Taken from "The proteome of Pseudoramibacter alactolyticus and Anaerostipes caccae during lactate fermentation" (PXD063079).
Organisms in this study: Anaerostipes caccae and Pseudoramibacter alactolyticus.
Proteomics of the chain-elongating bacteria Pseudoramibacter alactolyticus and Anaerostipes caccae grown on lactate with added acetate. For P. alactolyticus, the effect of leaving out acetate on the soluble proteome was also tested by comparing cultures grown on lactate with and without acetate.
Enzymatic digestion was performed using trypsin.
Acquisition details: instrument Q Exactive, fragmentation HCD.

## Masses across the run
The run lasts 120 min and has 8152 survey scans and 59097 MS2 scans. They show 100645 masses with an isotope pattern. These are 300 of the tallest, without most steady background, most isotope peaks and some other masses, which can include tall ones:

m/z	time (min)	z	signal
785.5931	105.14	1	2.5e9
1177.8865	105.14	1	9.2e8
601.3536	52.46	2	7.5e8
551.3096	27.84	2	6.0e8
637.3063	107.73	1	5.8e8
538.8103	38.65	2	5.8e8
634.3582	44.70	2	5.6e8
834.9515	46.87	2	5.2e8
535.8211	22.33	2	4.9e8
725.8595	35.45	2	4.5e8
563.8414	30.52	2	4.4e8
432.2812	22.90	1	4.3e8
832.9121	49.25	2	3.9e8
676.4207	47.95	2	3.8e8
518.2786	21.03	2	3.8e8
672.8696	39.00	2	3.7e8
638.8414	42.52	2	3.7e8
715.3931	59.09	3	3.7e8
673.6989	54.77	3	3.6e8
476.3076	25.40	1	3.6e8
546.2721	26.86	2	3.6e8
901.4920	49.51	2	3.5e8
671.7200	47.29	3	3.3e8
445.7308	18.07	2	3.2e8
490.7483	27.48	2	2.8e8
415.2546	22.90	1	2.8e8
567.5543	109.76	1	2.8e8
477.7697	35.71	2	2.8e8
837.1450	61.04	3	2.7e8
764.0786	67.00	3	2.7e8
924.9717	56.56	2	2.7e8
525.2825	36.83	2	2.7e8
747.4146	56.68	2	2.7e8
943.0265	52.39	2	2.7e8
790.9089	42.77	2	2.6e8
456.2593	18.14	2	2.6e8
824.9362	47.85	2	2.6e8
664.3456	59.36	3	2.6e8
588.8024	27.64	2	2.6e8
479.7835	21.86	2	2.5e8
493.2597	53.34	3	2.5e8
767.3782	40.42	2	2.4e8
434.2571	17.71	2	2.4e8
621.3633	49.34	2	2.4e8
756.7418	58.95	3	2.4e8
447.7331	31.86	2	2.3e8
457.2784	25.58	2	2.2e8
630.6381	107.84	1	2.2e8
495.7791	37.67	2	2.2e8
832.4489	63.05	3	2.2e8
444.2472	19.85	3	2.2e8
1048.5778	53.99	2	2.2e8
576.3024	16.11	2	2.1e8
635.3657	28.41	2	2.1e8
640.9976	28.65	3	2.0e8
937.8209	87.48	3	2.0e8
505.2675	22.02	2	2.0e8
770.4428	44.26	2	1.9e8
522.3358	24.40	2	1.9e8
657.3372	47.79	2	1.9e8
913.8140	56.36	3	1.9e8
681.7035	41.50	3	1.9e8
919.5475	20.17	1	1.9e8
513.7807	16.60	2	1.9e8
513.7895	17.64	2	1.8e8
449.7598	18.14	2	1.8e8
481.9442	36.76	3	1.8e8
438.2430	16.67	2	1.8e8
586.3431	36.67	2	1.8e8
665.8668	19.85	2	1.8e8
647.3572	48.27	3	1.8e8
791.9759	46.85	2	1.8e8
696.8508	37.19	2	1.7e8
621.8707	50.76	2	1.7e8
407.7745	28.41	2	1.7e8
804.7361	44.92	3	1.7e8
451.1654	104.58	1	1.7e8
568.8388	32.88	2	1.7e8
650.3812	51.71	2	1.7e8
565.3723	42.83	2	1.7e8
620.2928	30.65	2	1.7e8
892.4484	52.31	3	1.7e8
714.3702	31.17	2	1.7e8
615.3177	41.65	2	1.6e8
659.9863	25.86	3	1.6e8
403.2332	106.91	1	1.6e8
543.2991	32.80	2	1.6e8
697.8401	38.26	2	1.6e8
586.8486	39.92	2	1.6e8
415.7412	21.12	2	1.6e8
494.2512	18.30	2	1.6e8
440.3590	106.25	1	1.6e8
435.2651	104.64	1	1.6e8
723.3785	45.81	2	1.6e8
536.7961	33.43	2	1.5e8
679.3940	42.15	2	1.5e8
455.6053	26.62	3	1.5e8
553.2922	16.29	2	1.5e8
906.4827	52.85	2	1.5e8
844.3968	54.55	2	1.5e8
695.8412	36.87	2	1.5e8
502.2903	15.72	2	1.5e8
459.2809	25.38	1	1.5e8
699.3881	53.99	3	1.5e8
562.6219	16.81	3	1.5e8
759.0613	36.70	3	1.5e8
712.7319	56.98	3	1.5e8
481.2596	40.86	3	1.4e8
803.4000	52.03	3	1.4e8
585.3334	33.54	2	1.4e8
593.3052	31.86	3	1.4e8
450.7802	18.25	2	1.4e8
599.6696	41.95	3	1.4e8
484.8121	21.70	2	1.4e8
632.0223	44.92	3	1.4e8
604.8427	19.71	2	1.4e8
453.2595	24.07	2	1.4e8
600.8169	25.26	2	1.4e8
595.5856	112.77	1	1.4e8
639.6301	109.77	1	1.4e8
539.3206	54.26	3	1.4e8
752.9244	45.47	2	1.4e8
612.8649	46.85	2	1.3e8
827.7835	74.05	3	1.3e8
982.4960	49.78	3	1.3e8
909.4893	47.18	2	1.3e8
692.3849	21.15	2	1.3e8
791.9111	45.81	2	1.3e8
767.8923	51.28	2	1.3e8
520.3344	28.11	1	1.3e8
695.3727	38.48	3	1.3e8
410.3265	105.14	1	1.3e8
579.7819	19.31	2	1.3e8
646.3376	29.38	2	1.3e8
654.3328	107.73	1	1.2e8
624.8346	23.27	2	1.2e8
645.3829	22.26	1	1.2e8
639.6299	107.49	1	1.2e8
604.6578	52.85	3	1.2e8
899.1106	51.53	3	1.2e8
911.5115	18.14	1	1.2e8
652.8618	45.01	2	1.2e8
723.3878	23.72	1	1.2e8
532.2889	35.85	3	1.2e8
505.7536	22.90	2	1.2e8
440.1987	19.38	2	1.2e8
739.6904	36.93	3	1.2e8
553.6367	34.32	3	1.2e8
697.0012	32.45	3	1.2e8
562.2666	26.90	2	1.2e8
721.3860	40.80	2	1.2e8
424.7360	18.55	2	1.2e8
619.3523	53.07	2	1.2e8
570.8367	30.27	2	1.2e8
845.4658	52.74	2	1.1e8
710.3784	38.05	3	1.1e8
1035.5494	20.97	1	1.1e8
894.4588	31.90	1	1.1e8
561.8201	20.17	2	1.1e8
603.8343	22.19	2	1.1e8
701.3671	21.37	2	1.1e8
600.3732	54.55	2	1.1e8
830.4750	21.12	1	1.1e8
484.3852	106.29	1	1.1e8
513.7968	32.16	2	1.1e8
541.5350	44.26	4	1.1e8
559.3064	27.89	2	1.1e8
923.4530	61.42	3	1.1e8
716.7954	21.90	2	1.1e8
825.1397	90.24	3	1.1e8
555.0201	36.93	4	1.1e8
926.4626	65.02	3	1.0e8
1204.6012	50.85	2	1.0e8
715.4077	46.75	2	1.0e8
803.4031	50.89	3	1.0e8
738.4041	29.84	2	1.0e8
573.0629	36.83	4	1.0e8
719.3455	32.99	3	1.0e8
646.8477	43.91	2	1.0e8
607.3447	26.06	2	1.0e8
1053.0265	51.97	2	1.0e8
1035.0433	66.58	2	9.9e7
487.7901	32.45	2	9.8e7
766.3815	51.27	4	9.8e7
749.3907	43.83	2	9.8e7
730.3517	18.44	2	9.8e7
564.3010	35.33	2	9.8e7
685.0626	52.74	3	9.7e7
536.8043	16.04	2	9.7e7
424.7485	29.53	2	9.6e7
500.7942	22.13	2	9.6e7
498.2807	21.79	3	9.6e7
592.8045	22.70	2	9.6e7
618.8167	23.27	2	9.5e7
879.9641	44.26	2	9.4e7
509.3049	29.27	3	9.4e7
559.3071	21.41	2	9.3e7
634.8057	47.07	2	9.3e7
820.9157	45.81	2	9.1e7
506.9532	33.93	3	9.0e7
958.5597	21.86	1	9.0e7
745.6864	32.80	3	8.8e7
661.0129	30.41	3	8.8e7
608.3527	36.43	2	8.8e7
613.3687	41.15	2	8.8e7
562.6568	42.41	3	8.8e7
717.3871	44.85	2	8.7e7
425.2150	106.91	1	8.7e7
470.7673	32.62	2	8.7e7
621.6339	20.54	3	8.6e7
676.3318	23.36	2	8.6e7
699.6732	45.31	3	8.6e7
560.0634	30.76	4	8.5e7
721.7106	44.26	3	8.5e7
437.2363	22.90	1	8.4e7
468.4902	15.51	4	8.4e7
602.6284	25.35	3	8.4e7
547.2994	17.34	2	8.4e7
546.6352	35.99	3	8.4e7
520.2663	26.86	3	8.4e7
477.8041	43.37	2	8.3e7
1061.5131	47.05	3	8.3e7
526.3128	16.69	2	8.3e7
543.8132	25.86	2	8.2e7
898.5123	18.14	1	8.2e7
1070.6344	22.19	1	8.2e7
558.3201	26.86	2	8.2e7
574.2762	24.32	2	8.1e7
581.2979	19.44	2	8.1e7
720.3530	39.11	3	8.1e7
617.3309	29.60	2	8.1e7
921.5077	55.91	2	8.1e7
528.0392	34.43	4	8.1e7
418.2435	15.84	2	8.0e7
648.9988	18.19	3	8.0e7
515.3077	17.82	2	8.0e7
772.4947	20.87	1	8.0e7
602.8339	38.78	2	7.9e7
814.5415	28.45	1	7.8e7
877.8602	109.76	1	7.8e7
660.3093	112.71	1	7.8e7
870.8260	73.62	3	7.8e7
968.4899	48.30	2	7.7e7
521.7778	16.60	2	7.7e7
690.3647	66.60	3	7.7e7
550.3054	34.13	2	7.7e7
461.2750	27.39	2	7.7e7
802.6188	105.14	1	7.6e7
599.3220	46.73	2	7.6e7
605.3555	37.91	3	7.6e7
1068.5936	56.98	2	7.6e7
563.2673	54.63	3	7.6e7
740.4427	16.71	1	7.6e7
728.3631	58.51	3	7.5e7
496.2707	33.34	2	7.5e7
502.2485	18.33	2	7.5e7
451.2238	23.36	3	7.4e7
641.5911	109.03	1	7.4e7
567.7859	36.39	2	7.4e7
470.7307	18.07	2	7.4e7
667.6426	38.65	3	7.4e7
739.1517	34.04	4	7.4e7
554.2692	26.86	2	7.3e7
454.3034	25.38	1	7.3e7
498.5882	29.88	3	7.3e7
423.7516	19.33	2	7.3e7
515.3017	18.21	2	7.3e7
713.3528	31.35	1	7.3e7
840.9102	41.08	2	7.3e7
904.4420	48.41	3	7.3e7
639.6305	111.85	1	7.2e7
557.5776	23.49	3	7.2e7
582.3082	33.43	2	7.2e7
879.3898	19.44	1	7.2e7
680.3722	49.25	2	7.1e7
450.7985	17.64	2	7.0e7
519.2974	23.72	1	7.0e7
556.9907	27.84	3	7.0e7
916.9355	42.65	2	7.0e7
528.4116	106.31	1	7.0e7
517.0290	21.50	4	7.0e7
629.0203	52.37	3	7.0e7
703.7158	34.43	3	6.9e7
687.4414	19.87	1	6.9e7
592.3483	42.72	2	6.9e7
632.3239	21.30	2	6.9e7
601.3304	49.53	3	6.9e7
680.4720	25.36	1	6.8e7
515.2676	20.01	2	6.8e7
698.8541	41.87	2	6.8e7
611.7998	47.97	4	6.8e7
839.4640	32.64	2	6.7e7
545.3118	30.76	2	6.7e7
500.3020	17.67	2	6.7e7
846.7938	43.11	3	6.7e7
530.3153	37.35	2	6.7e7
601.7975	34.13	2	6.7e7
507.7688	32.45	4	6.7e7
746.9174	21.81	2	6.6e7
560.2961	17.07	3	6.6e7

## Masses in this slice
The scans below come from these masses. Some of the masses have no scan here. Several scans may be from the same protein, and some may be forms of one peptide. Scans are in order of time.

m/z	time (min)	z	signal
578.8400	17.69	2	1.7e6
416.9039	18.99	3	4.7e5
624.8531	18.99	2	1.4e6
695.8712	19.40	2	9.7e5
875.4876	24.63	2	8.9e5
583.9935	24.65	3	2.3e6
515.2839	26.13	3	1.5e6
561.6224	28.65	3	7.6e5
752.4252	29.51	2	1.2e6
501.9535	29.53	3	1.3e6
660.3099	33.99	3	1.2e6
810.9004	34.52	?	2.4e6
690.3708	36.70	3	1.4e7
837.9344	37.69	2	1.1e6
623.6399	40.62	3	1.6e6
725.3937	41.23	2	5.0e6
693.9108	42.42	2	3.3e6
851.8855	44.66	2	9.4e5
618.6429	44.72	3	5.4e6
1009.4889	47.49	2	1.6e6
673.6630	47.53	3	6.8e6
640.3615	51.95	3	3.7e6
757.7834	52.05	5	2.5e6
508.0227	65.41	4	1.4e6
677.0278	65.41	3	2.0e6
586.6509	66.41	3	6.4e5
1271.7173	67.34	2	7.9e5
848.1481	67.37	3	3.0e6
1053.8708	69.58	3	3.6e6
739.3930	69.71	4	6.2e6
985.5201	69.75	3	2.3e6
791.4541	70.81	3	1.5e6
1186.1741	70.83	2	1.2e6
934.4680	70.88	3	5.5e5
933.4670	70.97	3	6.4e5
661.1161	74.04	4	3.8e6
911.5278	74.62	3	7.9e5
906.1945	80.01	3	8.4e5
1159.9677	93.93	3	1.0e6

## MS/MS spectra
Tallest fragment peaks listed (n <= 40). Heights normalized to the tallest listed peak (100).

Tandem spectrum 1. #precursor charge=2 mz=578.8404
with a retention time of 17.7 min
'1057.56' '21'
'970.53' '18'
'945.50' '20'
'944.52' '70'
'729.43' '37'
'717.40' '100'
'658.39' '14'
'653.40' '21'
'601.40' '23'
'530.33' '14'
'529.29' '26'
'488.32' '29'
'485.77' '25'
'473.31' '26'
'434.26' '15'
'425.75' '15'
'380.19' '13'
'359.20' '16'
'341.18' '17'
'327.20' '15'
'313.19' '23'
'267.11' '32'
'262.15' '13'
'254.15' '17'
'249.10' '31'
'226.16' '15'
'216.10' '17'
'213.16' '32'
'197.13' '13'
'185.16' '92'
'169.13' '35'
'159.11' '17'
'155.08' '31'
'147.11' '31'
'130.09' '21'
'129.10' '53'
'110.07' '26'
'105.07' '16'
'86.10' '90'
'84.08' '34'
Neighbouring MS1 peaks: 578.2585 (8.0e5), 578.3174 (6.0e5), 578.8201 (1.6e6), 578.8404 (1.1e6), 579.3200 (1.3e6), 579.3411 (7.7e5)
Fragment ions: 147.11 [y1 +K], 473.31 [y4 +NIV], 530.33 [y5 +G], 658.39 [y6 +Q], 729.43 [y7 +A], 944.52 [y9 +SQ], 213.16 [b2 +VI], 129.10 [y1-H2O], 130.09 [y1-NH3], 185.16 [a2], 327.20 [internal NIV], 84.08 [immonium K-NH3], 86.10 [immonium L/I]
ID: VISQAQGNIVK 99%
Protein: L-threonine dehydratase catabolic TdcB (ilvA, B0M9W3, Anaerostipes caccae)

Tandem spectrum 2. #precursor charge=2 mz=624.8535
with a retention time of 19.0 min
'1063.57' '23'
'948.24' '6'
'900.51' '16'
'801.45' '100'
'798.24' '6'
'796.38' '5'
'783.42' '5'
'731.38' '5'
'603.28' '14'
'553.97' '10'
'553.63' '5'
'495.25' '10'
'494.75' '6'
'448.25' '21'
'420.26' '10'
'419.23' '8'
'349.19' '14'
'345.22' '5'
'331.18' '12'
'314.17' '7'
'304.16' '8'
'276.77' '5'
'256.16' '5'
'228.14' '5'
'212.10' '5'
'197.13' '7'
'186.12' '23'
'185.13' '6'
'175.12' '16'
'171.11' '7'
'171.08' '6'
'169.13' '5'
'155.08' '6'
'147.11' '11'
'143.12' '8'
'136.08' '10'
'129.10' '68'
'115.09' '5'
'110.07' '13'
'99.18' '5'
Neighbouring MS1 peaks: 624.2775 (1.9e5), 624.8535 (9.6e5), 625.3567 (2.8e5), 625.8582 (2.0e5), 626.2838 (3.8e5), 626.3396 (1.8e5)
Fragment ions: 175.12 [y1 +R], 801.45 [y7], 900.51 [y8 +V], 1063.57 [y9 +Y], 186.12 [b2 +GK], 349.19 [b3 +Y], 448.25 [b4 +V], 331.18 [b3-H2O], 420.26 [a4], 169.13 [internal VP-CO], 197.13 [internal VP], 136.08 [immonium Y]
ID: GKYVPVSETIR 90%
Protein: ATP synthase subunit beta (atpD, B0MJ77, Anaerostipes caccae)

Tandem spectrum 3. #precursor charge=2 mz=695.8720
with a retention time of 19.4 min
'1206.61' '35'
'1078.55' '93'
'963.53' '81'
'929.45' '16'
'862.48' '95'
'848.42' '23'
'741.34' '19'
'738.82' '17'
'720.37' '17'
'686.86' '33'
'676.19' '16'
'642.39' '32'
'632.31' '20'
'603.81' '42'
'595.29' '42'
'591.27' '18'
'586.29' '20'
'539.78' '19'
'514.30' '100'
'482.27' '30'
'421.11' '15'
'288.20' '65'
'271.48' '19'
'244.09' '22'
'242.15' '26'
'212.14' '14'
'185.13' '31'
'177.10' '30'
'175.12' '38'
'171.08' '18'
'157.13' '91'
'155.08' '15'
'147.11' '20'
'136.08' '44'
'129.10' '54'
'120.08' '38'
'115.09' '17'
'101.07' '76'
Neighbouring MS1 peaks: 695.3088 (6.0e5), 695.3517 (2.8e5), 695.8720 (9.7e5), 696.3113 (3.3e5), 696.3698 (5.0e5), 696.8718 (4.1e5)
Fragment ions: 175.12 [y1 +R], 288.20 [y2 +I], 514.30 [y4 +PE], 642.39 [y5 +K], 862.48 [y7 +GY], 963.53 [y8 +T], 482.27 [y8^2], 1078.55 [y9 +D], 539.78 [y9^2], 1206.61 [y10 +Q], 603.81 [y10^2], 185.13 [b2 +AL], 586.29 [b6], 595.29 [y10-NH3^2], 157.13 [a2], 686.86 [precursor-H2O^2], 242.15 [internal LQ], 244.09 [internal QD], 101.07 [immonium Q], 136.08 [immonium Y]
ID: ALQDTGYKPEIR 99%
Protein: L-threonine dehydratase catabolic TdcB (ilvA, B0M9W3, Anaerostipes caccae)

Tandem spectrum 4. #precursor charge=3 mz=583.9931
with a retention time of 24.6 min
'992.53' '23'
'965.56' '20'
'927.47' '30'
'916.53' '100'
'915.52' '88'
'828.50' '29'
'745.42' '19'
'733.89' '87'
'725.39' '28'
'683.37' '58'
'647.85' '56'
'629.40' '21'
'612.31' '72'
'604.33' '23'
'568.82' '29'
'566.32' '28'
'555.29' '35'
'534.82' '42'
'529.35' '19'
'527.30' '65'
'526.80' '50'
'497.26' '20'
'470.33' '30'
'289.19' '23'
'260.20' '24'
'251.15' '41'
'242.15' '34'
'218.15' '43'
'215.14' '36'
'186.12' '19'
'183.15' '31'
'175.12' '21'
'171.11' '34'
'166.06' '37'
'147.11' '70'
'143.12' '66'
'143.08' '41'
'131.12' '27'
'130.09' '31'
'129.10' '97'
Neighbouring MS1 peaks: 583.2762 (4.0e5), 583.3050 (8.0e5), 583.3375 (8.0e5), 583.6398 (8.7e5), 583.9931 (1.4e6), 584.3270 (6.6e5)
Fragment ions: 147.11 [y1 +K], 218.15 [y2 +A], 289.19 [y3 +A], 629.40 [y7], 828.50 [y9 +AQ], 965.56 [y10 +H], 568.82 [y12^2 +GN], 604.33 [y13^2 +A], 647.85 [y14^2 +S], 683.37 [y15^2 +A], 733.89 [y16^2 +T], 171.11 [b2 +GL], 497.26 [b11^2], 129.10 [y1-H2O], 130.09 [y1-NH3], 725.39 [y16-NH3^2], 143.12 [a2]
ID: GLITASAGNHAQGVALAAK 99%
Protein: L-threonine dehydratase catabolic TdcB (ilvA, B0M9W3, Anaerostipes caccae)

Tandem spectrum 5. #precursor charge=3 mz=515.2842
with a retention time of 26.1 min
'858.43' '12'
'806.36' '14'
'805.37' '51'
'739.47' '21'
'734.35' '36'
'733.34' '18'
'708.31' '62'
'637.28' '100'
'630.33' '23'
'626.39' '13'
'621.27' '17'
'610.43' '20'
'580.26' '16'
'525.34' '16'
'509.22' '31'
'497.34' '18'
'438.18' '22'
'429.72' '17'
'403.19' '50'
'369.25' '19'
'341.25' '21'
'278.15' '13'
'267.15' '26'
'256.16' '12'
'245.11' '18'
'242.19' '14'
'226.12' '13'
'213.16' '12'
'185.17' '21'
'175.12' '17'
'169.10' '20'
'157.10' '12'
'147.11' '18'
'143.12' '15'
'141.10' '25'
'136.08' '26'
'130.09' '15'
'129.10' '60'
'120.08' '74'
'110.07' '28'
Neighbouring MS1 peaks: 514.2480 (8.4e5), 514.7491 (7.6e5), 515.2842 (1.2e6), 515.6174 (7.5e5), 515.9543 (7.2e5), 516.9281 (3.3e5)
Fragment ions: 147.11 [y1 +K], 278.15 [y2 +M], 438.18 [y3 +C(+57.02)], 509.22 [y4 +A], 580.26 [y5 +A], 637.28 [y6 +G], 708.31 [y7 +A], 805.37 [y8 +P], 403.19 [y8^2], 242.19 [b2 +IK], 341.25 [b3 +V], 610.43 [b6 +IGV], 739.47 [b7 +E], 129.10 [y1-H2O], 130.09 [y1-NH3], 141.10 [internal PA-CO], 157.10 [internal GV], 169.10 [internal PA], 185.17 [internal VI-CO], 213.16 [internal VI], 226.12 [internal PAG], 369.25 [internal VIGV]
ID: IKVIGVEPAGAAC(+57.02)MK 99%
Protein: L-threonine dehydratase catabolic TdcB (ilvA, B0M9W3, Anaerostipes caccae)

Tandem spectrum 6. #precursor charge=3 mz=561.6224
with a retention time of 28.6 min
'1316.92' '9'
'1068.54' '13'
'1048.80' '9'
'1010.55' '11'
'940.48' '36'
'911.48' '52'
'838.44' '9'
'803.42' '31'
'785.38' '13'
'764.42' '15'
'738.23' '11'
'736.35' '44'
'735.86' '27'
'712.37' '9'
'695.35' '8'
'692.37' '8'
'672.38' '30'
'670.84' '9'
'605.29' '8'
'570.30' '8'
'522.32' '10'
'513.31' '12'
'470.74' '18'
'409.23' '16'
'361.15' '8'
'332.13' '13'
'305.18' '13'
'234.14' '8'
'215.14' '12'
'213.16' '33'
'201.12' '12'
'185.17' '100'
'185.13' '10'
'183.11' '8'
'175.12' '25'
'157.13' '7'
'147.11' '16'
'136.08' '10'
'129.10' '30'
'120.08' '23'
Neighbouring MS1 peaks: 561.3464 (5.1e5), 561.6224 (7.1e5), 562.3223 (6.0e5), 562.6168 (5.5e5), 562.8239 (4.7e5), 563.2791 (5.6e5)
Fragment ions: 175.12 [y1 +R], 672.38 [y6], 803.42 [y7 +M], 940.48 [y8 +H], 470.74 [y8^2], 1068.54 [y9 +Q], 570.30 [y10^2 +A], 785.38 [y14^2], 213.16 [b2 +LV], 185.17 [a2], 332.13 [internal MEA]
ID: LVMEAAQHMGNNIVR 99%
Protein: ATP synthase subunit beta (atpD, B0MJ77, Anaerostipes caccae)

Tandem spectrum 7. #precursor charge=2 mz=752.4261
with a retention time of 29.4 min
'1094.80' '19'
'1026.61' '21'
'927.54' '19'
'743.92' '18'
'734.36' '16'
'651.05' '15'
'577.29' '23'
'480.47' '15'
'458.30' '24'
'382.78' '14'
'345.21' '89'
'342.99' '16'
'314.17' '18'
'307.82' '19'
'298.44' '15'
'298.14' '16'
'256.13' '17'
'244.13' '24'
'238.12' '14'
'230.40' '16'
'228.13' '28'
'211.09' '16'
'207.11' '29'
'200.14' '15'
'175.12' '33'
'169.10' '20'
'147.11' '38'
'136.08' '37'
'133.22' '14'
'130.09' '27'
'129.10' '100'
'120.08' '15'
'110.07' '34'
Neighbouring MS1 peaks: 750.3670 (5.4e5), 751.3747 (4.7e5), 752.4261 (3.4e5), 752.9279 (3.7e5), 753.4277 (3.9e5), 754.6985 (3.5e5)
Fragment ions: 147.11 [y1 +K], 345.21 [y3 +PT], 458.30 [y4 +L], 927.54 [y8], 1026.61 [y9 +V], 577.29 [b5], 129.10 [y1-H2O], 130.09 [y1-NH3], 207.11 [a2], 743.92 [precursor-NH3^2], 136.08 [immonium Y]
ID: AYDKVQEIVLPTK 85%
Protein: L-threonine dehydratase catabolic TdcB (ilvA, B0M9W3, Anaerostipes caccae)

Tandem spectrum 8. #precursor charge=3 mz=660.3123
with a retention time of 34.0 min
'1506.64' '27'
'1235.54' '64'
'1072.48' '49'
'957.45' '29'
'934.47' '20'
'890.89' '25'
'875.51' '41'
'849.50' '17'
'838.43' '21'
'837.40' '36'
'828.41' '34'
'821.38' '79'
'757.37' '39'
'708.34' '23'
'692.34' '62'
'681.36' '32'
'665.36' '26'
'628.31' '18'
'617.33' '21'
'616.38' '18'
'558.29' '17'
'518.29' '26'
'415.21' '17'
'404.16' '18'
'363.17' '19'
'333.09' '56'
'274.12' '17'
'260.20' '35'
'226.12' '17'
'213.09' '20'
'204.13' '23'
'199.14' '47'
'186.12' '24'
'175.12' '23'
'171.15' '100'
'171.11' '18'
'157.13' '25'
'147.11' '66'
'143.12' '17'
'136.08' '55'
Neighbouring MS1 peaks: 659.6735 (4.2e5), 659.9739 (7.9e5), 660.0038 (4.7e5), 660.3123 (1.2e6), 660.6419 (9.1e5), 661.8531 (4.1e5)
Fragment ions: 147.11 [y1 +K], 260.20 [y2 +L], 757.37 [y6], 828.41 [y7 +A], 957.45 [y8 +E], 1072.48 [y9 +D], 1235.54 [y10 +Y], 1506.64 [y13 +GDV], 199.14 [b2 +VV], 171.15 [a2], 274.12 [internal LC(+57.02)], 333.09 [internal C(+57.02)GD], 136.08 [immonium Y]
ID: VVLC(+57.02)GDVYDEAC(+57.02)EHALK at M+1 99%
Protein: L-threonine dehydratase catabolic TdcB (ilvA, B0M9W3, Anaerostipes caccae)

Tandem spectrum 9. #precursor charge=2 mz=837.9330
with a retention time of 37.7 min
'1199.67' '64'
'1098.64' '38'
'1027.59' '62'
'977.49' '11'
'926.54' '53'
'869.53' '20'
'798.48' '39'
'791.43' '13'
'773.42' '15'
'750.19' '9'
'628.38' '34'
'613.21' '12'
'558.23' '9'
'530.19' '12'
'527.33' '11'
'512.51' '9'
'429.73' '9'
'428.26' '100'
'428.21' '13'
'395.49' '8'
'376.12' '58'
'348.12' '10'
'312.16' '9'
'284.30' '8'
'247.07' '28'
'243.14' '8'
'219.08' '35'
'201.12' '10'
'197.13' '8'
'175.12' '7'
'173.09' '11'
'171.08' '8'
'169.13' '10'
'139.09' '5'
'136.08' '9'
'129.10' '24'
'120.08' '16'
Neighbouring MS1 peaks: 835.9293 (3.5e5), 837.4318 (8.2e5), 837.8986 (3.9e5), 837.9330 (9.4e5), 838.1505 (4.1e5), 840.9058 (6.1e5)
Fragment ions: 175.12 [y1 +R], 428.26 [y4 +PVG], 527.33 [y5 +V], 628.38 [y6 +T], 798.48 [y8 +GI], 869.53 [y9 +A], 926.54 [y10 +G], 1027.59 [y11 +T], 1098.64 [y12 +A], 1199.67 [y13 +T], 247.07 [b2 +DM], 376.12 [b3 +E], 558.23 [b5-H2O], 219.08 [a2], 348.12 [a3], 169.13 [internal VP-CO], 173.09 [internal TA], 197.13 [internal VP], 201.12 [internal VT]
ID: DMEVTATGAGITVPVGR at M+1 99%
Protein: ATP synthase subunit beta (atpD, B0MJ77, Anaerostipes caccae)

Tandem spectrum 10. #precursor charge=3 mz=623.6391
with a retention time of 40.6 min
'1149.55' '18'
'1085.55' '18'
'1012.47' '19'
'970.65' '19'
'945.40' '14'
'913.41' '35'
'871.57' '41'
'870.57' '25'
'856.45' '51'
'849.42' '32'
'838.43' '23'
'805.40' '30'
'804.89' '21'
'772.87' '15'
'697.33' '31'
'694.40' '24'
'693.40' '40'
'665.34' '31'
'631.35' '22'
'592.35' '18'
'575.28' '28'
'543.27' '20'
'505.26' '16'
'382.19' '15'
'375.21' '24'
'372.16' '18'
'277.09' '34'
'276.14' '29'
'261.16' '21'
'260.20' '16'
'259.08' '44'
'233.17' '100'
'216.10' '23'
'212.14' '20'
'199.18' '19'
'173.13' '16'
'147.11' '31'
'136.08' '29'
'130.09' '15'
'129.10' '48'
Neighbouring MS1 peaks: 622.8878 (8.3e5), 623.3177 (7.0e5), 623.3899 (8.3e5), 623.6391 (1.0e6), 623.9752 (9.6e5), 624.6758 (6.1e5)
Fragment ions: 147.11 [y1 +K], 913.41 [y8], 1012.47 [y9 +V], 1149.55 [y10 +H], 575.28 [y10^2], 697.33 [y12^2 +PF], 804.89 [y14^2 +SQ], 261.16 [b2 +FL], 129.10 [y1-H2O], 130.09 [y1-NH3], 276.14 [y2-H2O], 849.42 [y8-CH4SO], 543.27 [y10-CH4SO^2], 665.34 [y12-CH4SO^2], 772.87 [y14-CH4SO^2], 505.26 [b9-H2O^2], 233.17 [a2], 382.19 [internal PFH]
ID: FLSQPFHVAENFTGM(+15.99)K 90%
Protein: ATP synthase subunit beta (atpD, B0MJ77, Anaerostipes caccae)

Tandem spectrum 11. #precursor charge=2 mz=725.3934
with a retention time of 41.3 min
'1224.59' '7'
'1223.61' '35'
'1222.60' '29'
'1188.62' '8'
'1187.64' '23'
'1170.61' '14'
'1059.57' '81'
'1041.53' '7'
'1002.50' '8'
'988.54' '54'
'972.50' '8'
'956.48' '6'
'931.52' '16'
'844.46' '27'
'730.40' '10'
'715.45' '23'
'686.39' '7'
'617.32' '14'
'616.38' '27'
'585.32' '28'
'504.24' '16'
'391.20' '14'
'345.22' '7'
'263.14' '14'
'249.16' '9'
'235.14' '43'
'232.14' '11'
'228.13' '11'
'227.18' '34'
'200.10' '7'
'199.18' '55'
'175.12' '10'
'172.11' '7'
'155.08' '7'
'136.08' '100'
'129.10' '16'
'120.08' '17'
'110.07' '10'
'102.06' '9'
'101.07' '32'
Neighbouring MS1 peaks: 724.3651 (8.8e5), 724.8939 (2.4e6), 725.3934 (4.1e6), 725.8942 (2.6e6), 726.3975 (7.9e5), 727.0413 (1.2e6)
Fragment ions: 175.12 [y1 +R], 232.14 [y2 +G], 345.22 [y3 +L], 616.38 [y6 +SAL], 715.45 [y7 +V], 931.52 [y9 +SE], 988.54 [y10 +G], 1187.64 [y12 +QA], 263.14 [b2 +YV], 391.20 [b3 +Q], 1170.61 [y12-NH3], 585.32 [y12-H2O^2], 235.14 [a2], 172.11 [internal QA-CO], 199.18 [internal LL-CO], 200.10 [internal QA], 227.18 [internal LL], 228.13 [internal VQ], 101.07 [immonium Q], 102.06 [immonium E], 136.08 [immonium Y]
ID: YVQAGSEVSALLGR 99%
Protein: ATP synthase subunit beta (atpD, B0MJ77, Anaerostipes caccae)

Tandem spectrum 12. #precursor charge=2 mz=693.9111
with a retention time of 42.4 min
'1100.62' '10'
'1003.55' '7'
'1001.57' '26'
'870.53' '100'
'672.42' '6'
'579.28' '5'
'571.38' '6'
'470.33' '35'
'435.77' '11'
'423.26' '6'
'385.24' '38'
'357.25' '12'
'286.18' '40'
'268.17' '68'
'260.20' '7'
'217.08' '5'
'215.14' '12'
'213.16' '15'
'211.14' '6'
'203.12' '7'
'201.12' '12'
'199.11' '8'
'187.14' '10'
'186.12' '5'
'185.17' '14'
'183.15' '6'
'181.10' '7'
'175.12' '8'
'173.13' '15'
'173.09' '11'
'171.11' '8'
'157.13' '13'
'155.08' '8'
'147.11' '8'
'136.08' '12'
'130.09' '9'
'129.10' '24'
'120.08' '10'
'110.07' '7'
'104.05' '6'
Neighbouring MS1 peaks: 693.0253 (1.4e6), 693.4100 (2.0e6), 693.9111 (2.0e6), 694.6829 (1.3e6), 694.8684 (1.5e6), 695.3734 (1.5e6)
Fragment ions: 147.11 [y1 +K], 260.20 [y2 +L], 470.33 [y4 +PL], 571.38 [y5 +T], 672.42 [y6 +T], 870.53 [y8 +PT], 435.77 [y8^2], 1001.57 [y9 +M], 173.09 [b2 +AT], 286.18 [b3 +I], 385.24 [b4 +V], 129.10 [y1-H2O], 130.09 [y1-NH3], 155.08 [b2-H2O], 268.17 [b3-H2O], 357.25 [a4], 171.11 [internal PT-CO], 181.10 [internal PT-H2O], 183.15 [internal PL-CO], 185.17 [internal IV-CO], 187.14 [internal TI-CO], 199.11 [internal PT], 211.14 [internal PL], 213.16 [internal IV], 215.14 [internal TI], 104.05 [immonium M]
ID: ATIVMPTTTPLLK at M+1 99%
Protein: L-threonine dehydratase catabolic TdcB (ilvA, B0M9W3, Anaerostipes caccae)

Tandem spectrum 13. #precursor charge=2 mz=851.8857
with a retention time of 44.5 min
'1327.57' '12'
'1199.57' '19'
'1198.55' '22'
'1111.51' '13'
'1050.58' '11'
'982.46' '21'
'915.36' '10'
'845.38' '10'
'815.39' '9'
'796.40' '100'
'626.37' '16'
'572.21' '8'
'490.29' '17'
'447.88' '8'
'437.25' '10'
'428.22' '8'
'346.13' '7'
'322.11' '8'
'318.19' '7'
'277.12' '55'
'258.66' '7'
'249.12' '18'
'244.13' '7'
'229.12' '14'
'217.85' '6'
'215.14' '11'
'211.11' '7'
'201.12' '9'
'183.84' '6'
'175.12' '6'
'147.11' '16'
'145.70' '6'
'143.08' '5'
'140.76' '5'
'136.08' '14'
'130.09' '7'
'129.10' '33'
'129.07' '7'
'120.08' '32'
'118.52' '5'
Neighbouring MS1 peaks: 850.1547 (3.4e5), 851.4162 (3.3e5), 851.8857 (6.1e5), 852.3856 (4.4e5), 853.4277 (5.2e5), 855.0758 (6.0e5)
Fragment ions: 175.12 [y1 +R], 437.25 [y3 +VY], 796.40 [y6 +PFD], 982.46 [y8 +AD], 1111.51 [y9 +E], 1198.55 [y10 +S], 277.12 [b2 +FE], 249.12 [a2], 201.12 [internal EV-CO], 211.11 [internal EV-H2O], 229.12 [internal EV], 120.08 [immonium F], 136.08 [immonium Y]
ID: FEVESEADPFDVYR 99%
Protein: Anthranilate synthase component 1 (trpE, B0M9I1, Anaerostipes caccae)

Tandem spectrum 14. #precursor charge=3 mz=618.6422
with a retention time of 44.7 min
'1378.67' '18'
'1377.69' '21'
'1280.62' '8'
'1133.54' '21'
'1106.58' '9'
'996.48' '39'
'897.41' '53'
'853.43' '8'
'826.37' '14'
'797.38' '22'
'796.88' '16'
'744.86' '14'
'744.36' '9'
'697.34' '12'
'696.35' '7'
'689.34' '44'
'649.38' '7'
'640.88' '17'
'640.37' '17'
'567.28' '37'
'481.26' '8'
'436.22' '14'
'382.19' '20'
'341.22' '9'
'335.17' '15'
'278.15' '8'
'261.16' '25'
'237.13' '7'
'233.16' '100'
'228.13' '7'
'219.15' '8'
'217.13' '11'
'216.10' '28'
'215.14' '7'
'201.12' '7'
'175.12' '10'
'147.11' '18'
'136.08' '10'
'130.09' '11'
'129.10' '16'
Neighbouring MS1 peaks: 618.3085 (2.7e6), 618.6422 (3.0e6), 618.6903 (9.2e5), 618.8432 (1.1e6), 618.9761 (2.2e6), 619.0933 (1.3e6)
Fragment ions: 147.11 [y1 +K], 278.15 [y2 +M], 335.17 [y3 +G], 436.22 [y4 +T], 697.34 [y6 +NF], 826.37 [y7 +E], 897.41 [y8 +A], 996.48 [y9 +V], 1133.54 [y10 +H], 567.28 [y10^2], 1280.62 [y11 +F], 689.34 [y12^2 +P], 796.88 [y14^2 +SQ], 853.43 [y15^2 +L], 261.16 [b2 +FL], 129.10 [y1-H2O], 130.09 [y1-NH3], 744.36 [y13-H2O^2], 744.86 [y13-NH3^2], 233.16 [a2], 201.12 [internal LS], 216.10 [internal SQ], 237.13 [internal HV], 382.19 [internal PFH], 481.26 [internal PFHV], 797.38 [y14^2 13C]
ID: FLSQPFHVAENFTGMK at M+1 99%
Protein: ATP synthase subunit beta (atpD, B0MJ77, Anaerostipes caccae)

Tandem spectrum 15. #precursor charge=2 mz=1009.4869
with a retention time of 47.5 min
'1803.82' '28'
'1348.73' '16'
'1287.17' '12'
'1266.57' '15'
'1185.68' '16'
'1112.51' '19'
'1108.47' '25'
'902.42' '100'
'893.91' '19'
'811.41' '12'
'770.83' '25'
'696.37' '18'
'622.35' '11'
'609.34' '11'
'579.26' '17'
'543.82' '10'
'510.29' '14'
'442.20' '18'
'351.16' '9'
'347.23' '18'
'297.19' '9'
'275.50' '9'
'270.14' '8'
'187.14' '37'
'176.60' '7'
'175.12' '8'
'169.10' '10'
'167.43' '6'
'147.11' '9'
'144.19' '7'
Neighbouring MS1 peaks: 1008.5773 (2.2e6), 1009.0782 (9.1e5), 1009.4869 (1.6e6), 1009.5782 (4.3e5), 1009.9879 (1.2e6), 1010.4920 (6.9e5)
Fragment ions: 147.11 [y1 +K], 347.23 [y3 +TV], 510.29 [y4 +Y], 696.37 [y5 +W], 811.41 [y6 +D], 1112.51 [y8 +WD], 1803.82 [y15], 902.42 [y15^2], 893.91 [y15-NH3^2], 187.14 [a2], 169.10 [internal PA], 270.14 [internal PAT], 442.20 [internal PATGD], 579.26 [internal PATGDH]
ID: TIPATGDHLWDDWYTVK 90%
Protein: Bacterial group 2 Ig-like protein (ANACAC_02628, B0MGB8, Anaerostipes caccae)

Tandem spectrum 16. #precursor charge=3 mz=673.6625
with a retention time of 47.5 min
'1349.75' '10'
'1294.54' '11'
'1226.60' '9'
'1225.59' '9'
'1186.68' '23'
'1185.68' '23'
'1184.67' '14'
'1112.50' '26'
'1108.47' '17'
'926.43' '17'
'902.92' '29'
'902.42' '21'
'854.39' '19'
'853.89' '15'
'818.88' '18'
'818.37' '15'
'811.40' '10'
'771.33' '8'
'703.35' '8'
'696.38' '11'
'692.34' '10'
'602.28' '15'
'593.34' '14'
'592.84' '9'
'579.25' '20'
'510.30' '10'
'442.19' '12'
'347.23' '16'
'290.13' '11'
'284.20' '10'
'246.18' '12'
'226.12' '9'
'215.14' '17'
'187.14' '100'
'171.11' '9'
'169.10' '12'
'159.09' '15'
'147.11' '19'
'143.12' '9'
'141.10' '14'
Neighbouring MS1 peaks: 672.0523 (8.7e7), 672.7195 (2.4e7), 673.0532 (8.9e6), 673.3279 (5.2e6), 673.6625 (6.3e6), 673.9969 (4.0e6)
Fragment ions: 147.11 [y1 +K], 246.18 [y2 +V], 347.23 [y3 +T], 510.30 [y4 +Y], 696.38 [y5 +W], 811.40 [y6 +D], 926.43 [y7 +D], 1112.50 [y8 +W], 1225.59 [y9 +L], 818.37 [y13^2], 853.89 [y14^2 +A], 902.42 [y15^2 +P], 215.14 [b2 +TI], 187.14 [a2], 284.20 [a3], 141.10 [internal PA-CO], 169.10 [internal PA], 442.19 [internal PATGD], 579.25 [internal PATGDH], 159.09 [immonium W], 818.88 [y13^2 13C], 854.39 [y14^2 13C], 902.92 [y15^2 13C], 1226.60 [y9 13C]
ID: TIPATGDHLWDDWYTVK at M+1 99%
Protein: Bacterial group 2 Ig-like protein (ANACAC_02628, B0MGB8, Anaerostipes caccae)

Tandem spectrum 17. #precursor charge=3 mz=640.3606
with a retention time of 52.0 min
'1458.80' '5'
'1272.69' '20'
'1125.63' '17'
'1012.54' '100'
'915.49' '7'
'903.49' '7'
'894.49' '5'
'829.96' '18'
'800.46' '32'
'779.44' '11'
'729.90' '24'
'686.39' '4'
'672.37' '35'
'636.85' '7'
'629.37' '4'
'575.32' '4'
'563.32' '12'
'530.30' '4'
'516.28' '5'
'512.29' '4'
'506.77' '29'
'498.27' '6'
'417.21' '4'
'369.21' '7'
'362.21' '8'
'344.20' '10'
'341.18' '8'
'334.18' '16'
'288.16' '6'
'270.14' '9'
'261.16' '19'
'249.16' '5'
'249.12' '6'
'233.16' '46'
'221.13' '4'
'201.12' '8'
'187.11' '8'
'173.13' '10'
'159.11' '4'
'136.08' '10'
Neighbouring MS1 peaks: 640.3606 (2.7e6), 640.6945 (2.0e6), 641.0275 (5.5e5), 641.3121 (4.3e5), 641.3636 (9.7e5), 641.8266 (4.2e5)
Fragment ions: 575.32 [y5], 672.37 [y6 +P], 800.46 [y7 +K], 915.49 [y8 +D], 1012.54 [y9 +P], 506.77 [y9^2], 1125.63 [y10 +L], 563.32 [y10^2], 1272.69 [y11 +F], 636.85 [y11^2], 686.39 [y12^2 +V], 1458.80 [y13 +S], 729.90 [y13^2], 779.44 [y14^2 +V], 829.96 [y15^2 +T], 903.49 [y16^2 +F], 261.16 [b2 +IF], 362.21 [b3 +T], 894.49 [y16-H2O^2], 344.20 [b3-H2O], 530.30 [b5-H2O], 629.37 [b6-H2O], 233.16 [a2], 159.11 [internal VS-CO], 173.13 [internal TV-CO], 187.11 [internal VS], 201.12 [internal TV], 221.13 [internal FT-CO], 249.12 [internal FT], 270.14 [internal TVS-H2O], 288.16 [internal TVS], 334.18 [internal SVF], 341.18 [internal PDK]
ID: IFTVSVFLPDKPGELTR 99%
Protein: L-threonine dehydratase catabolic TdcB (ilvA, B0M9W3, Anaerostipes caccae)

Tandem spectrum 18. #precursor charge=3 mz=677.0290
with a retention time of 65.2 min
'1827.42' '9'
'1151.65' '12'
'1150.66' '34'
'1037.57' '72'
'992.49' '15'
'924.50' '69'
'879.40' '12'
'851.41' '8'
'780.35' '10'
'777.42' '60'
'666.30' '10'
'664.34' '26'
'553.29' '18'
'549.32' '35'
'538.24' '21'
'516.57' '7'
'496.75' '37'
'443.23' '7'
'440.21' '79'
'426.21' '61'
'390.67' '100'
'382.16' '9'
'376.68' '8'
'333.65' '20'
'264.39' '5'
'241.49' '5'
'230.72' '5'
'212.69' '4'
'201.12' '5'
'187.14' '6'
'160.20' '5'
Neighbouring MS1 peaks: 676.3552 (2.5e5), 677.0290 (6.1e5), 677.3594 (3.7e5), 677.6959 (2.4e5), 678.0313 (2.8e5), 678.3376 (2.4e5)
Fragment ions: 549.32 [y4], 664.34 [y5 +D], 777.42 [y6 +I], 924.50 [y7 +F], 1037.57 [y8 +L], 1150.66 [y9 +L], 538.24 [b4], 666.30 [b5 +Q], 333.65 [b5^2], 780.35 [b6 +N], 390.67 [b6^2], 879.40 [b7 +V], 440.21 [b7^2], 992.49 [b8 +L], 496.75 [b8^2], 553.29 [b9^2 +L], 382.16 [b6-NH3^2], 851.41 [a7]
ID: DREHQNVLLFIDNIFR 99%
Protein: ATP synthase subunit beta (atpD, B0MJ77, Anaerostipes caccae)

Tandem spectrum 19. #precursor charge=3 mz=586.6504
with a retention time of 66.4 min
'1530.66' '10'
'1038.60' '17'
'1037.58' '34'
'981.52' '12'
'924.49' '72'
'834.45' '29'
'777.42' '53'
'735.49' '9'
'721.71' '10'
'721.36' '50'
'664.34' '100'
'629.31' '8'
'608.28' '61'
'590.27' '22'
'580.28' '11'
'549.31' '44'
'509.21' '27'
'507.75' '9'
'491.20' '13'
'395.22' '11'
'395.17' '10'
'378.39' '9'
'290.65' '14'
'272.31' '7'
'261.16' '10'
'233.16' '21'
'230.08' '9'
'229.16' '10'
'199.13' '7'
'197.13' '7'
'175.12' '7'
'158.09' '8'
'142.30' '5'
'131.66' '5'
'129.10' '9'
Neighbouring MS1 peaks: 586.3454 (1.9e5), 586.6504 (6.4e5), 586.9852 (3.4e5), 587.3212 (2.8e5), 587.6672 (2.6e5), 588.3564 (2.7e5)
Relative to scan 18, this peptide measures about 271.14 Da lighter. Recurring here: scan 18's y4, y5, y6, y7 and y8. Shifted by that mass: scan 18's b5 to 395.17 (b3 here), b6 to 509.21 (b4 here), b7 to 608.28 (b5 here), b8 to 721.36 (b6 here).
Fragment ions: 175.12 [y1 +R], 549.31 [y4 +NIF], 664.34 [y5 +D], 777.42 [y6 +I], 924.49 [y7 +F], 1037.58 [y8 +L], 395.17 [b3 +EHQ], 509.21 [b4 +N], 608.28 [b5 +V], 721.36 [b6 +L], 834.45 [b7 +L], 981.52 [b8 +F], 158.09 [y1-NH3], 491.20 [b4-H2O], 590.27 [b5-H2O], 580.28 [a5], 230.08 [internal DN], 233.16 [internal LF-CO], 261.16 [internal LF]
ID: EHQNVLLFIDNIFR 99%
Protein: ATP synthase subunit beta (atpD, B0MJ77, Anaerostipes caccae)

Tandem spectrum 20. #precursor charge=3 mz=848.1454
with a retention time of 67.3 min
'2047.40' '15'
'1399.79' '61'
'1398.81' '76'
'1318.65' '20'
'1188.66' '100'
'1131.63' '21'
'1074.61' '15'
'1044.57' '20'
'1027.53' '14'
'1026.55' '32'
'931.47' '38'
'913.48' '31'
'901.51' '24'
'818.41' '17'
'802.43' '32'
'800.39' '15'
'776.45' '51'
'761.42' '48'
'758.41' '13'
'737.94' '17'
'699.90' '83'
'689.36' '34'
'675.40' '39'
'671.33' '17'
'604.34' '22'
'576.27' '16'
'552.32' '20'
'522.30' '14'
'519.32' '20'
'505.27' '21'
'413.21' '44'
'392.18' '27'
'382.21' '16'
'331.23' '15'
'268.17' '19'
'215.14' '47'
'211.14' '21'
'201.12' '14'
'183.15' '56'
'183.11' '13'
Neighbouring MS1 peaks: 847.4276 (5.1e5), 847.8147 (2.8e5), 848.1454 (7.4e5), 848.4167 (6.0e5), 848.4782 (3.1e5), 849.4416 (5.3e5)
Fragment ions: 331.23 [y3 +LAK], 519.32 [y5 +ST], 675.40 [y7 +GV], 776.45 [y8 +T], 1074.61 [y12], 1131.63 [y13 +G], 1188.66 [y14 +G], 1398.81 [y16 +PI], 699.90 [y16^2], 818.41 [b7], 931.47 [b8 +I], 1044.57 [b9 +L], 201.12 [y2-NH3], 800.39 [b7-H2O], 913.48 [b8-H2O], 1026.55 [b9-H2O], 215.14 [a2], 183.15 [internal LP-CO], 211.14 [internal LP], 268.17 [internal PIG], 382.21 [internal PIGGG], 392.18 [internal DYI], 413.21 [internal PTVD], 505.27 [internal DYIL], 576.27 [internal PTVDY], 689.36 [internal PTVDYI]
ID: ELPTVDYILVPIGGGGLATGVSTLAK at M+1 90%
Protein: L-threonine dehydratase catabolic TdcB (ilvA, B0M9W3, Anaerostipes caccae)

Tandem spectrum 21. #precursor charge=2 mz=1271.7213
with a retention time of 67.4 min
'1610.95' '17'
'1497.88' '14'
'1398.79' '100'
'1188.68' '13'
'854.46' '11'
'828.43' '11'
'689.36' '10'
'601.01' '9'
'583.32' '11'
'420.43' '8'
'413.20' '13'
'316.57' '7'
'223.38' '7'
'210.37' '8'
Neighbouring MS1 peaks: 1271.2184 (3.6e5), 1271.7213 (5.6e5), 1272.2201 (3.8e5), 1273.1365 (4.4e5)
Fragment ions: 1188.68 [y14], 1398.79 [y16 +PI], 1497.88 [y17 +V], 1610.95 [y18 +L]
ID: ELPTVDYILVPIGGGGLATGVSTLAK at M+1 60%
Protein: L-threonine dehydratase catabolic TdcB (ilvA, B0M9W3, Anaerostipes caccae), if the peptide is right

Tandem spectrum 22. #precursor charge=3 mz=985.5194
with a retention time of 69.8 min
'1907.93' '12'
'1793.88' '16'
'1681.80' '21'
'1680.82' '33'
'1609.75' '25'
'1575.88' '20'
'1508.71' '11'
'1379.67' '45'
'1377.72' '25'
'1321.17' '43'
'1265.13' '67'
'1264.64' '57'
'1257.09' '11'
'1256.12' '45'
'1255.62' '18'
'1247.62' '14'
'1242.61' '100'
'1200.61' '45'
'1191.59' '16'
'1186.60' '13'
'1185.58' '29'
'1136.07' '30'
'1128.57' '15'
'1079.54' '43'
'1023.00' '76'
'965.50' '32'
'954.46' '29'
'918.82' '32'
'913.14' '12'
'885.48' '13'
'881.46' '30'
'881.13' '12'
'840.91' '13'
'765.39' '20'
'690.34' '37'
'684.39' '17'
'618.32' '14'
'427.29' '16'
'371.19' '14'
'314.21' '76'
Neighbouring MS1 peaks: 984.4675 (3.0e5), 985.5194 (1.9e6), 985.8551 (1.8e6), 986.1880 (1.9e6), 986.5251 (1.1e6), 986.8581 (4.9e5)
Fragment ions: 618.32 [y6], 765.39 [y7 +F], 965.50 [y9 +SI], 1128.57 [y10 +Y], 1185.58 [y11 +G], 1242.61 [y12 +G], 1379.67 [y13 +H], 690.34 [y13^2], 1508.71 [y14 +E], 1609.75 [y15 +T], 1680.82 [y16 +A], 840.91 [y16^2], 1793.88 [y17 +I], 1907.93 [y18 +N], 954.46 [y18^2], 1023.00 [y19^2 +H], 1079.54 [y20^2 +I], 1136.07 [y21^2 +L], 1200.61 [y22^2 +E], 1264.64 [y23^2 +Q], 1321.17 [y24^2 +I], 1377.72 [y25^2 +L], 314.21 [b3 +TVL], 427.29 [b4 +I], 684.39 [b6 +QE], 1575.88 [b14], 885.48 [b16^2 +HG], 1191.59 [y22-H2O^2], 1255.62 [y23-H2O^2], 1256.12 [y23-NH3^2], 371.19 [internal IQE]
ID: TVLIQELIHNIATEHGGYSIFTGVGER 99%
Protein: ATP synthase subunit beta (atpD, B0MJ77, Anaerostipes caccae)

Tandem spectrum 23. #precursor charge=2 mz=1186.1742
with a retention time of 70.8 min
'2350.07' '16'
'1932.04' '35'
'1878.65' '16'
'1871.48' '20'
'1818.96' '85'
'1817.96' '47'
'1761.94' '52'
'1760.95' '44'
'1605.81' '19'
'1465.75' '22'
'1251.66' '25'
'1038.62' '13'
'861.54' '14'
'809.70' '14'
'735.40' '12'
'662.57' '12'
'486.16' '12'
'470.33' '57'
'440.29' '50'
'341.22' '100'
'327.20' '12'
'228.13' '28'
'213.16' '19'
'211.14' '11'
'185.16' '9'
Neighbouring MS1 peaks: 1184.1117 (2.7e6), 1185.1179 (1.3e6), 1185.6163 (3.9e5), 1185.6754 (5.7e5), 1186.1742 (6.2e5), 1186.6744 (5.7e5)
Fragment ions: 470.33 [y4], 1251.66 [y11], 1465.75 [y13 +DV], 1760.95 [y16 +PVV], 1817.96 [y17 +G], 213.16 [b2 +IV], 341.22 [b3 +Q], 440.29 [b4 +V], 185.16 [a2], 211.14 [internal LP], 228.13 [internal VQ], 327.20 [internal VQV], 1818.96 [y17 13C]
ID: IVQVLGPVVDVEFDGGYLPLIK at M+1 90%
Protein: ATP synthase subunit beta (atpD, B0MJ77, Anaerostipes caccae)

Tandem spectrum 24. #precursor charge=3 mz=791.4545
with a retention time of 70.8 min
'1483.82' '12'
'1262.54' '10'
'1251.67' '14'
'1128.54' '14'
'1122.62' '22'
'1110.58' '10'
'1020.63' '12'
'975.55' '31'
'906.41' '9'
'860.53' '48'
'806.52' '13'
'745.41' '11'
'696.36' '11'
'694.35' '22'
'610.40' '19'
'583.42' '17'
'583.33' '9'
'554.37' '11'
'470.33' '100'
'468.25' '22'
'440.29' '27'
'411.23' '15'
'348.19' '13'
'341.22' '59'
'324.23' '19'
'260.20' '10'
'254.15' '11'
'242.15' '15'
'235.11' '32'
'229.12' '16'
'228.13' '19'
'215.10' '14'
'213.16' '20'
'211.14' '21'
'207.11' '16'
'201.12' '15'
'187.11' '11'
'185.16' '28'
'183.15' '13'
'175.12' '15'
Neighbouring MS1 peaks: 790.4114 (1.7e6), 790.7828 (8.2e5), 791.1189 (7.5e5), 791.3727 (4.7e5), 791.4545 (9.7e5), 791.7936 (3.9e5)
Fragment ions: 260.20 [y2 +IK], 470.33 [y4 +PL], 583.42 [y5 +L], 860.53 [y8 +GGY], 975.55 [y9 +D], 1122.62 [y10 +F], 1251.67 [y11 +E], 213.16 [b2 +IV], 341.22 [b3 +Q], 440.29 [b4 +V], 610.40 [b6 +LG], 806.52 [b8 +PV], 1020.63 [b10 +VD], 185.16 [a2], 183.15 [internal LP-CO], 187.11 [internal VD-CO], 201.12 [internal VE-CO], 211.14 [internal LP], 215.10 [internal VD], 228.13 [internal VQ], 229.12 [internal VE], 254.15 [internal GPV], 324.23 [internal LPL], 411.23 [internal PVVD]
ID: IVQVLGPVVDVEFDGGYLPLIK at M+2 99%
Protein: ATP synthase subunit beta (atpD, B0MJ77, Anaerostipes caccae)

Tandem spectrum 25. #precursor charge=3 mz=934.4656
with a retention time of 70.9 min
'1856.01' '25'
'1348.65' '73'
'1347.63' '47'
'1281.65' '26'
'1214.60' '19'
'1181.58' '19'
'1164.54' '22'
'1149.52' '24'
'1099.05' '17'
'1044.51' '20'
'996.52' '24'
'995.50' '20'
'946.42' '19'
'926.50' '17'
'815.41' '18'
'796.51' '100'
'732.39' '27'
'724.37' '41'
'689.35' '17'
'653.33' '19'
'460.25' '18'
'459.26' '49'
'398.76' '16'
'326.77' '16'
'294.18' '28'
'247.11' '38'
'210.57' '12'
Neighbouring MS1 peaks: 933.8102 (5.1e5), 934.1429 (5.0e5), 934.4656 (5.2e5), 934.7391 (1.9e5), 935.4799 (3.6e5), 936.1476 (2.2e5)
Fragment ions: 294.18 [y2 +FK], 653.33 [y5 +MDI], 724.37 [y6 +A], 1181.58 [y11], 689.35 [b6], 1347.63 [b12], 1164.54 [y11-NH3]
ID: GFTFVHPFDDLAVATGQ(+0.98)GTIAMDIFK at M+2 45%; else GFTFVHPFDDLAVATGQGTIAMDIFK at M+3 15%
Protein: L-threonine dehydratase catabolic TdcB (ilvA, B0M9W3, Anaerostipes caccae), if the peptide is right

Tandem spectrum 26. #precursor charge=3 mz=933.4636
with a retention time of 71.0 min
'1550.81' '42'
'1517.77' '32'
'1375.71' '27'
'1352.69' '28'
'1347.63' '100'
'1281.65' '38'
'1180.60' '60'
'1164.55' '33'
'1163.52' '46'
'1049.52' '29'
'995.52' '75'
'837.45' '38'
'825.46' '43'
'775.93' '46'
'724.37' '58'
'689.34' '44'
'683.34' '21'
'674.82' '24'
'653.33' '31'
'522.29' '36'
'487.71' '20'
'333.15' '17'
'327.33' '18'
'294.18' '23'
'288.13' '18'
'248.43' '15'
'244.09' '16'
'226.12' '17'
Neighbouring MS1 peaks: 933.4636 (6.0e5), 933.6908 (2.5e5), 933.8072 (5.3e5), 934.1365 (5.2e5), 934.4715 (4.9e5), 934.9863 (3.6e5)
Fragment ions: 294.18 [y2 +FK], 522.29 [y4 +DI], 653.33 [y5 +M], 724.37 [y6 +A], 837.45 [y7 +I], 995.52 [y9 +GT], 1180.60 [y11 +GQ], 1281.65 [y12 +T], 1352.69 [y13 +A], 689.34 [b6], 1163.52 [b10], 1347.63 [b12 +LA], 1517.77 [b14 +VA], 288.13 [b3-H2O]
ID: GFTFVHPFDDLAVATGQGTIAMDIFK 90%
Protein: L-threonine dehydratase catabolic TdcB (ilvA, B0M9W3, Anaerostipes caccae)

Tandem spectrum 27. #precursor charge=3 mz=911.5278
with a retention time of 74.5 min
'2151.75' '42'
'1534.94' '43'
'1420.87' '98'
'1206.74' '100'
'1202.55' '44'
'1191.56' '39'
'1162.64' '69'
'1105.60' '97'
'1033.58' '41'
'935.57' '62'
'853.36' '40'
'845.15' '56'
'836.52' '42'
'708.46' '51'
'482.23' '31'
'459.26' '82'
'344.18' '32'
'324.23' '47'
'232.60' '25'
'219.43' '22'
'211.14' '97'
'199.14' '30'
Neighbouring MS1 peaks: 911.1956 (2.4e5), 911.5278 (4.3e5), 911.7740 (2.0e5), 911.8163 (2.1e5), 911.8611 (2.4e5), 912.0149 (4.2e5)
Fragment ions: 708.46 [y6], 836.52 [y7 +Q], 935.57 [y8 +V], 1206.74 [y11 +ASL], 1420.87 [y13 +TI], 1033.58 [y19^2], 1105.60 [y21^2 +SG], 845.15 [y24^3 +PII], 199.14 [b2 +VV], 211.14 [internal PI], 324.23 [internal PII]
ID: VVPIISGGNM(+15.99)DVITIASLVQHGLIIR at M+1 90%
Protein: L-threonine dehydratase catabolic TdcB (ilvA, B0M9W3, Anaerostipes caccae)

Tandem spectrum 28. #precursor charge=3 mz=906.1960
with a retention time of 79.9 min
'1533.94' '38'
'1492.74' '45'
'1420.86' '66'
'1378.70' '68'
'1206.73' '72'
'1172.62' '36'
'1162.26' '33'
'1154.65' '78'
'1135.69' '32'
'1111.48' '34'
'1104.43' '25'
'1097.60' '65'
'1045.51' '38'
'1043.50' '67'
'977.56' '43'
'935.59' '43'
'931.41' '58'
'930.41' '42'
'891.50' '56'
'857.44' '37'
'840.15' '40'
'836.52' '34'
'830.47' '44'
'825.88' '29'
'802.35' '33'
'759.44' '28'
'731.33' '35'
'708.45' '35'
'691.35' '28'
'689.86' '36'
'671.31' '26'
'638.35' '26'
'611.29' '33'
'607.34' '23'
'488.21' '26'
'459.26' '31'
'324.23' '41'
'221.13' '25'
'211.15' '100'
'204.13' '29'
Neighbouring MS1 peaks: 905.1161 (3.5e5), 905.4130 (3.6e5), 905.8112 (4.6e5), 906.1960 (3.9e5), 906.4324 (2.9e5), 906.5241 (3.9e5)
Fragment ions: 708.45 [y6], 836.52 [y7 +Q], 935.59 [y8 +V], 1135.69 [y10 +SL], 1206.73 [y11 +A], 1420.86 [y13 +TI], 1533.94 [y14 +I], 1097.60 [y21^2], 324.23 [internal PII]
ID: VVPIISGGNMDVITIASLVQHGLIIR at M+1 90%
Protein: L-threonine dehydratase catabolic TdcB (ilvA, B0M9W3, Anaerostipes caccae)

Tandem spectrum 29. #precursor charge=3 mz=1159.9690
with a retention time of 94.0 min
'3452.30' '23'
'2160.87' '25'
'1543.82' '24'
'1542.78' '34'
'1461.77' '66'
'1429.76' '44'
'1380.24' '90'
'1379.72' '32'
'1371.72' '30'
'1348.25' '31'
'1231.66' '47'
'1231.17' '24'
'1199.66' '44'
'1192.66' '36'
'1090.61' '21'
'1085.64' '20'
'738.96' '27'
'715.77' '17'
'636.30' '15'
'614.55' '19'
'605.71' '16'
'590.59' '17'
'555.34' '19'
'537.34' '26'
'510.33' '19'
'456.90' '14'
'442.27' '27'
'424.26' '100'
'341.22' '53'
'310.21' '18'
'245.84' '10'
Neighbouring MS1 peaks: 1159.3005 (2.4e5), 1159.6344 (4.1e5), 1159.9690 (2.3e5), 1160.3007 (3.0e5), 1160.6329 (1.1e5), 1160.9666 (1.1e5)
Fragment ions: 1192.66 [y10], 1231.66 [y21^2], 1380.24 [y24^2 +PTV], 1461.77 [y25^2 +Y], 341.22 [b3 +NLL], 442.27 [b4 +T], 555.34 [b5 +I], 1371.72 [y24-NH3^2], 1429.76 [y25-CH4SO^2], 424.26 [b4-H2O], 537.34 [b5-H2O], 636.30 [internal PVFYE]
ID: NLLTIYPTVPVFYEVLADHVTPIQ(+0.98)VFM(+15.99)ALR at M+1 30%; else NLLTIYPTVPVFYEVLADHVTPIQVFM(+15.99)ALR at M+2 25%
Protein: Anthranilate synthase component 1 (trpE, B0M9I1, Anaerostipes caccae), if the peptide is right

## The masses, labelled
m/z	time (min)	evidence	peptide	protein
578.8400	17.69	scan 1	VISQAQGNIVK	ilvA
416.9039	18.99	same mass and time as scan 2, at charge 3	GKYVPVSETIR	atpD
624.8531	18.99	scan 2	GKYVPVSETIR	atpD
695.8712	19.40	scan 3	ALQDTGYKPEIR	ilvA
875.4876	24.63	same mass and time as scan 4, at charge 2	GLITASAGNHAQGVALAAK	ilvA
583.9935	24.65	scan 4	GLITASAGNHAQGVALAAK	ilvA
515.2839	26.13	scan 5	IKVIGVEPAGAAC(+57.02)MK	ilvA
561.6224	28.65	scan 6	LVMEAAQHMGNNIVR	atpD
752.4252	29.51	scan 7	AYDKVQEIVLPTK	ilvA
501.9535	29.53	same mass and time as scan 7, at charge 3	AYDKVQEIVLPTK	ilvA
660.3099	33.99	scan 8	VVLC(+57.02)GDVYDEAC(+57.02)EHALK at M+1	ilvA
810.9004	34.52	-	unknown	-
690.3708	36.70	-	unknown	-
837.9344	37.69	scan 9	DMEVTATGAGITVPVGR at M+1	atpD
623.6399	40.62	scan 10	FLSQPFHVAENFTGM(+15.99)K	atpD
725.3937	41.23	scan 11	YVQAGSEVSALLGR	atpD
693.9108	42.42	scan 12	ATIVMPTTTPLLK at M+1	ilvA
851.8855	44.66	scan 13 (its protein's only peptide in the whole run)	FEVESEADPFDVYR	trpE (rests on one peptide)
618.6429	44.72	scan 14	FLSQPFHVAENFTGMK at M+1	atpD
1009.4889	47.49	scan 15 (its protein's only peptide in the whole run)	TIPATGDHLWDDWYTVK	Bacterial group 2 Ig-like protein (B0MGB8) (rests on one peptide)
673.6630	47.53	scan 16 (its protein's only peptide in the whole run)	TIPATGDHLWDDWYTVK at M+1	Bacterial group 2 Ig-like protein (B0MGB8) (rests on one peptide)
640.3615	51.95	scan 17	IFTVSVFLPDKPGELTR	ilvA
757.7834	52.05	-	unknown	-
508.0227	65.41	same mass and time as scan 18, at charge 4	DREHQNVLLFIDNIFR	atpD
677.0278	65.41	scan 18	DREHQNVLLFIDNIFR	atpD
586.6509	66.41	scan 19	EHQNVLLFIDNIFR	atpD
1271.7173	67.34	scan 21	ELPTVDYILVPIGGGGLATGVSTLAK at M+1 (uncertain)	ilvA, if the peptide is right
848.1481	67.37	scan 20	ELPTVDYILVPIGGGGLATGVSTLAK at M+1	ilvA
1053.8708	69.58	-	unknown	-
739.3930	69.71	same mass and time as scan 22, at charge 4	TVLIQELIHNIATEHGGYSIFTGVGER	atpD
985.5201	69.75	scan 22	TVLIQELIHNIATEHGGYSIFTGVGER	atpD
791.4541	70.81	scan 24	IVQVLGPVVDVEFDGGYLPLIK at M+2	atpD
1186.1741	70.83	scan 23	IVQVLGPVVDVEFDGGYLPLIK at M+1	atpD
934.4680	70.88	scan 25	GFTFVHPFDDLAVATGQ(+0.98)GTIAMDIFK at M+2 (only a guess)	ilvA, if the peptide is right
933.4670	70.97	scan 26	GFTFVHPFDDLAVATGQGTIAMDIFK	ilvA
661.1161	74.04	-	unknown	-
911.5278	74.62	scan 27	VVPIISGGNM(+15.99)DVITIASLVQHGLIIR at M+1	ilvA
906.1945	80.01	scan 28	VVPIISGGNMDVITIASLVQHGLIIR at M+1	ilvA
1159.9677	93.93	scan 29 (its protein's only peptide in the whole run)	NLLTIYPTVPVFYEVLADHVTPIQ(+0.98)VFM(+15.99)ALR at M+1 (only a guess)	trpE, if the peptide is right (rests on one peptide)

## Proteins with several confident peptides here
- Scans 1, 3, 4, 5, 7, 8, 12, 17, 20, 26, 27 and 28: 11 peptides of L-threonine dehydratase catabolic TdcB (ilvA, B0M9W3, Anaerostipes caccae). These scans cover residues 10-22, 70-88, 94-106, 117-133, 139-190, 196-210, 295-320, 323-339, 343-353 and 388-399 of its 405 residues. Scans 21 and 25 may belong here too.
- Scans 2, 6, 9, 10, 11, 14, 18, 19, 22, 23 and 24: 9 peptides of ATP synthase subunit beta (atpD, B0MJ77, Anaerostipes caccae). These scans cover residues 6-27, 39-53, 66-82, 157-183, 233-262 and 401-427 of its 466 residues.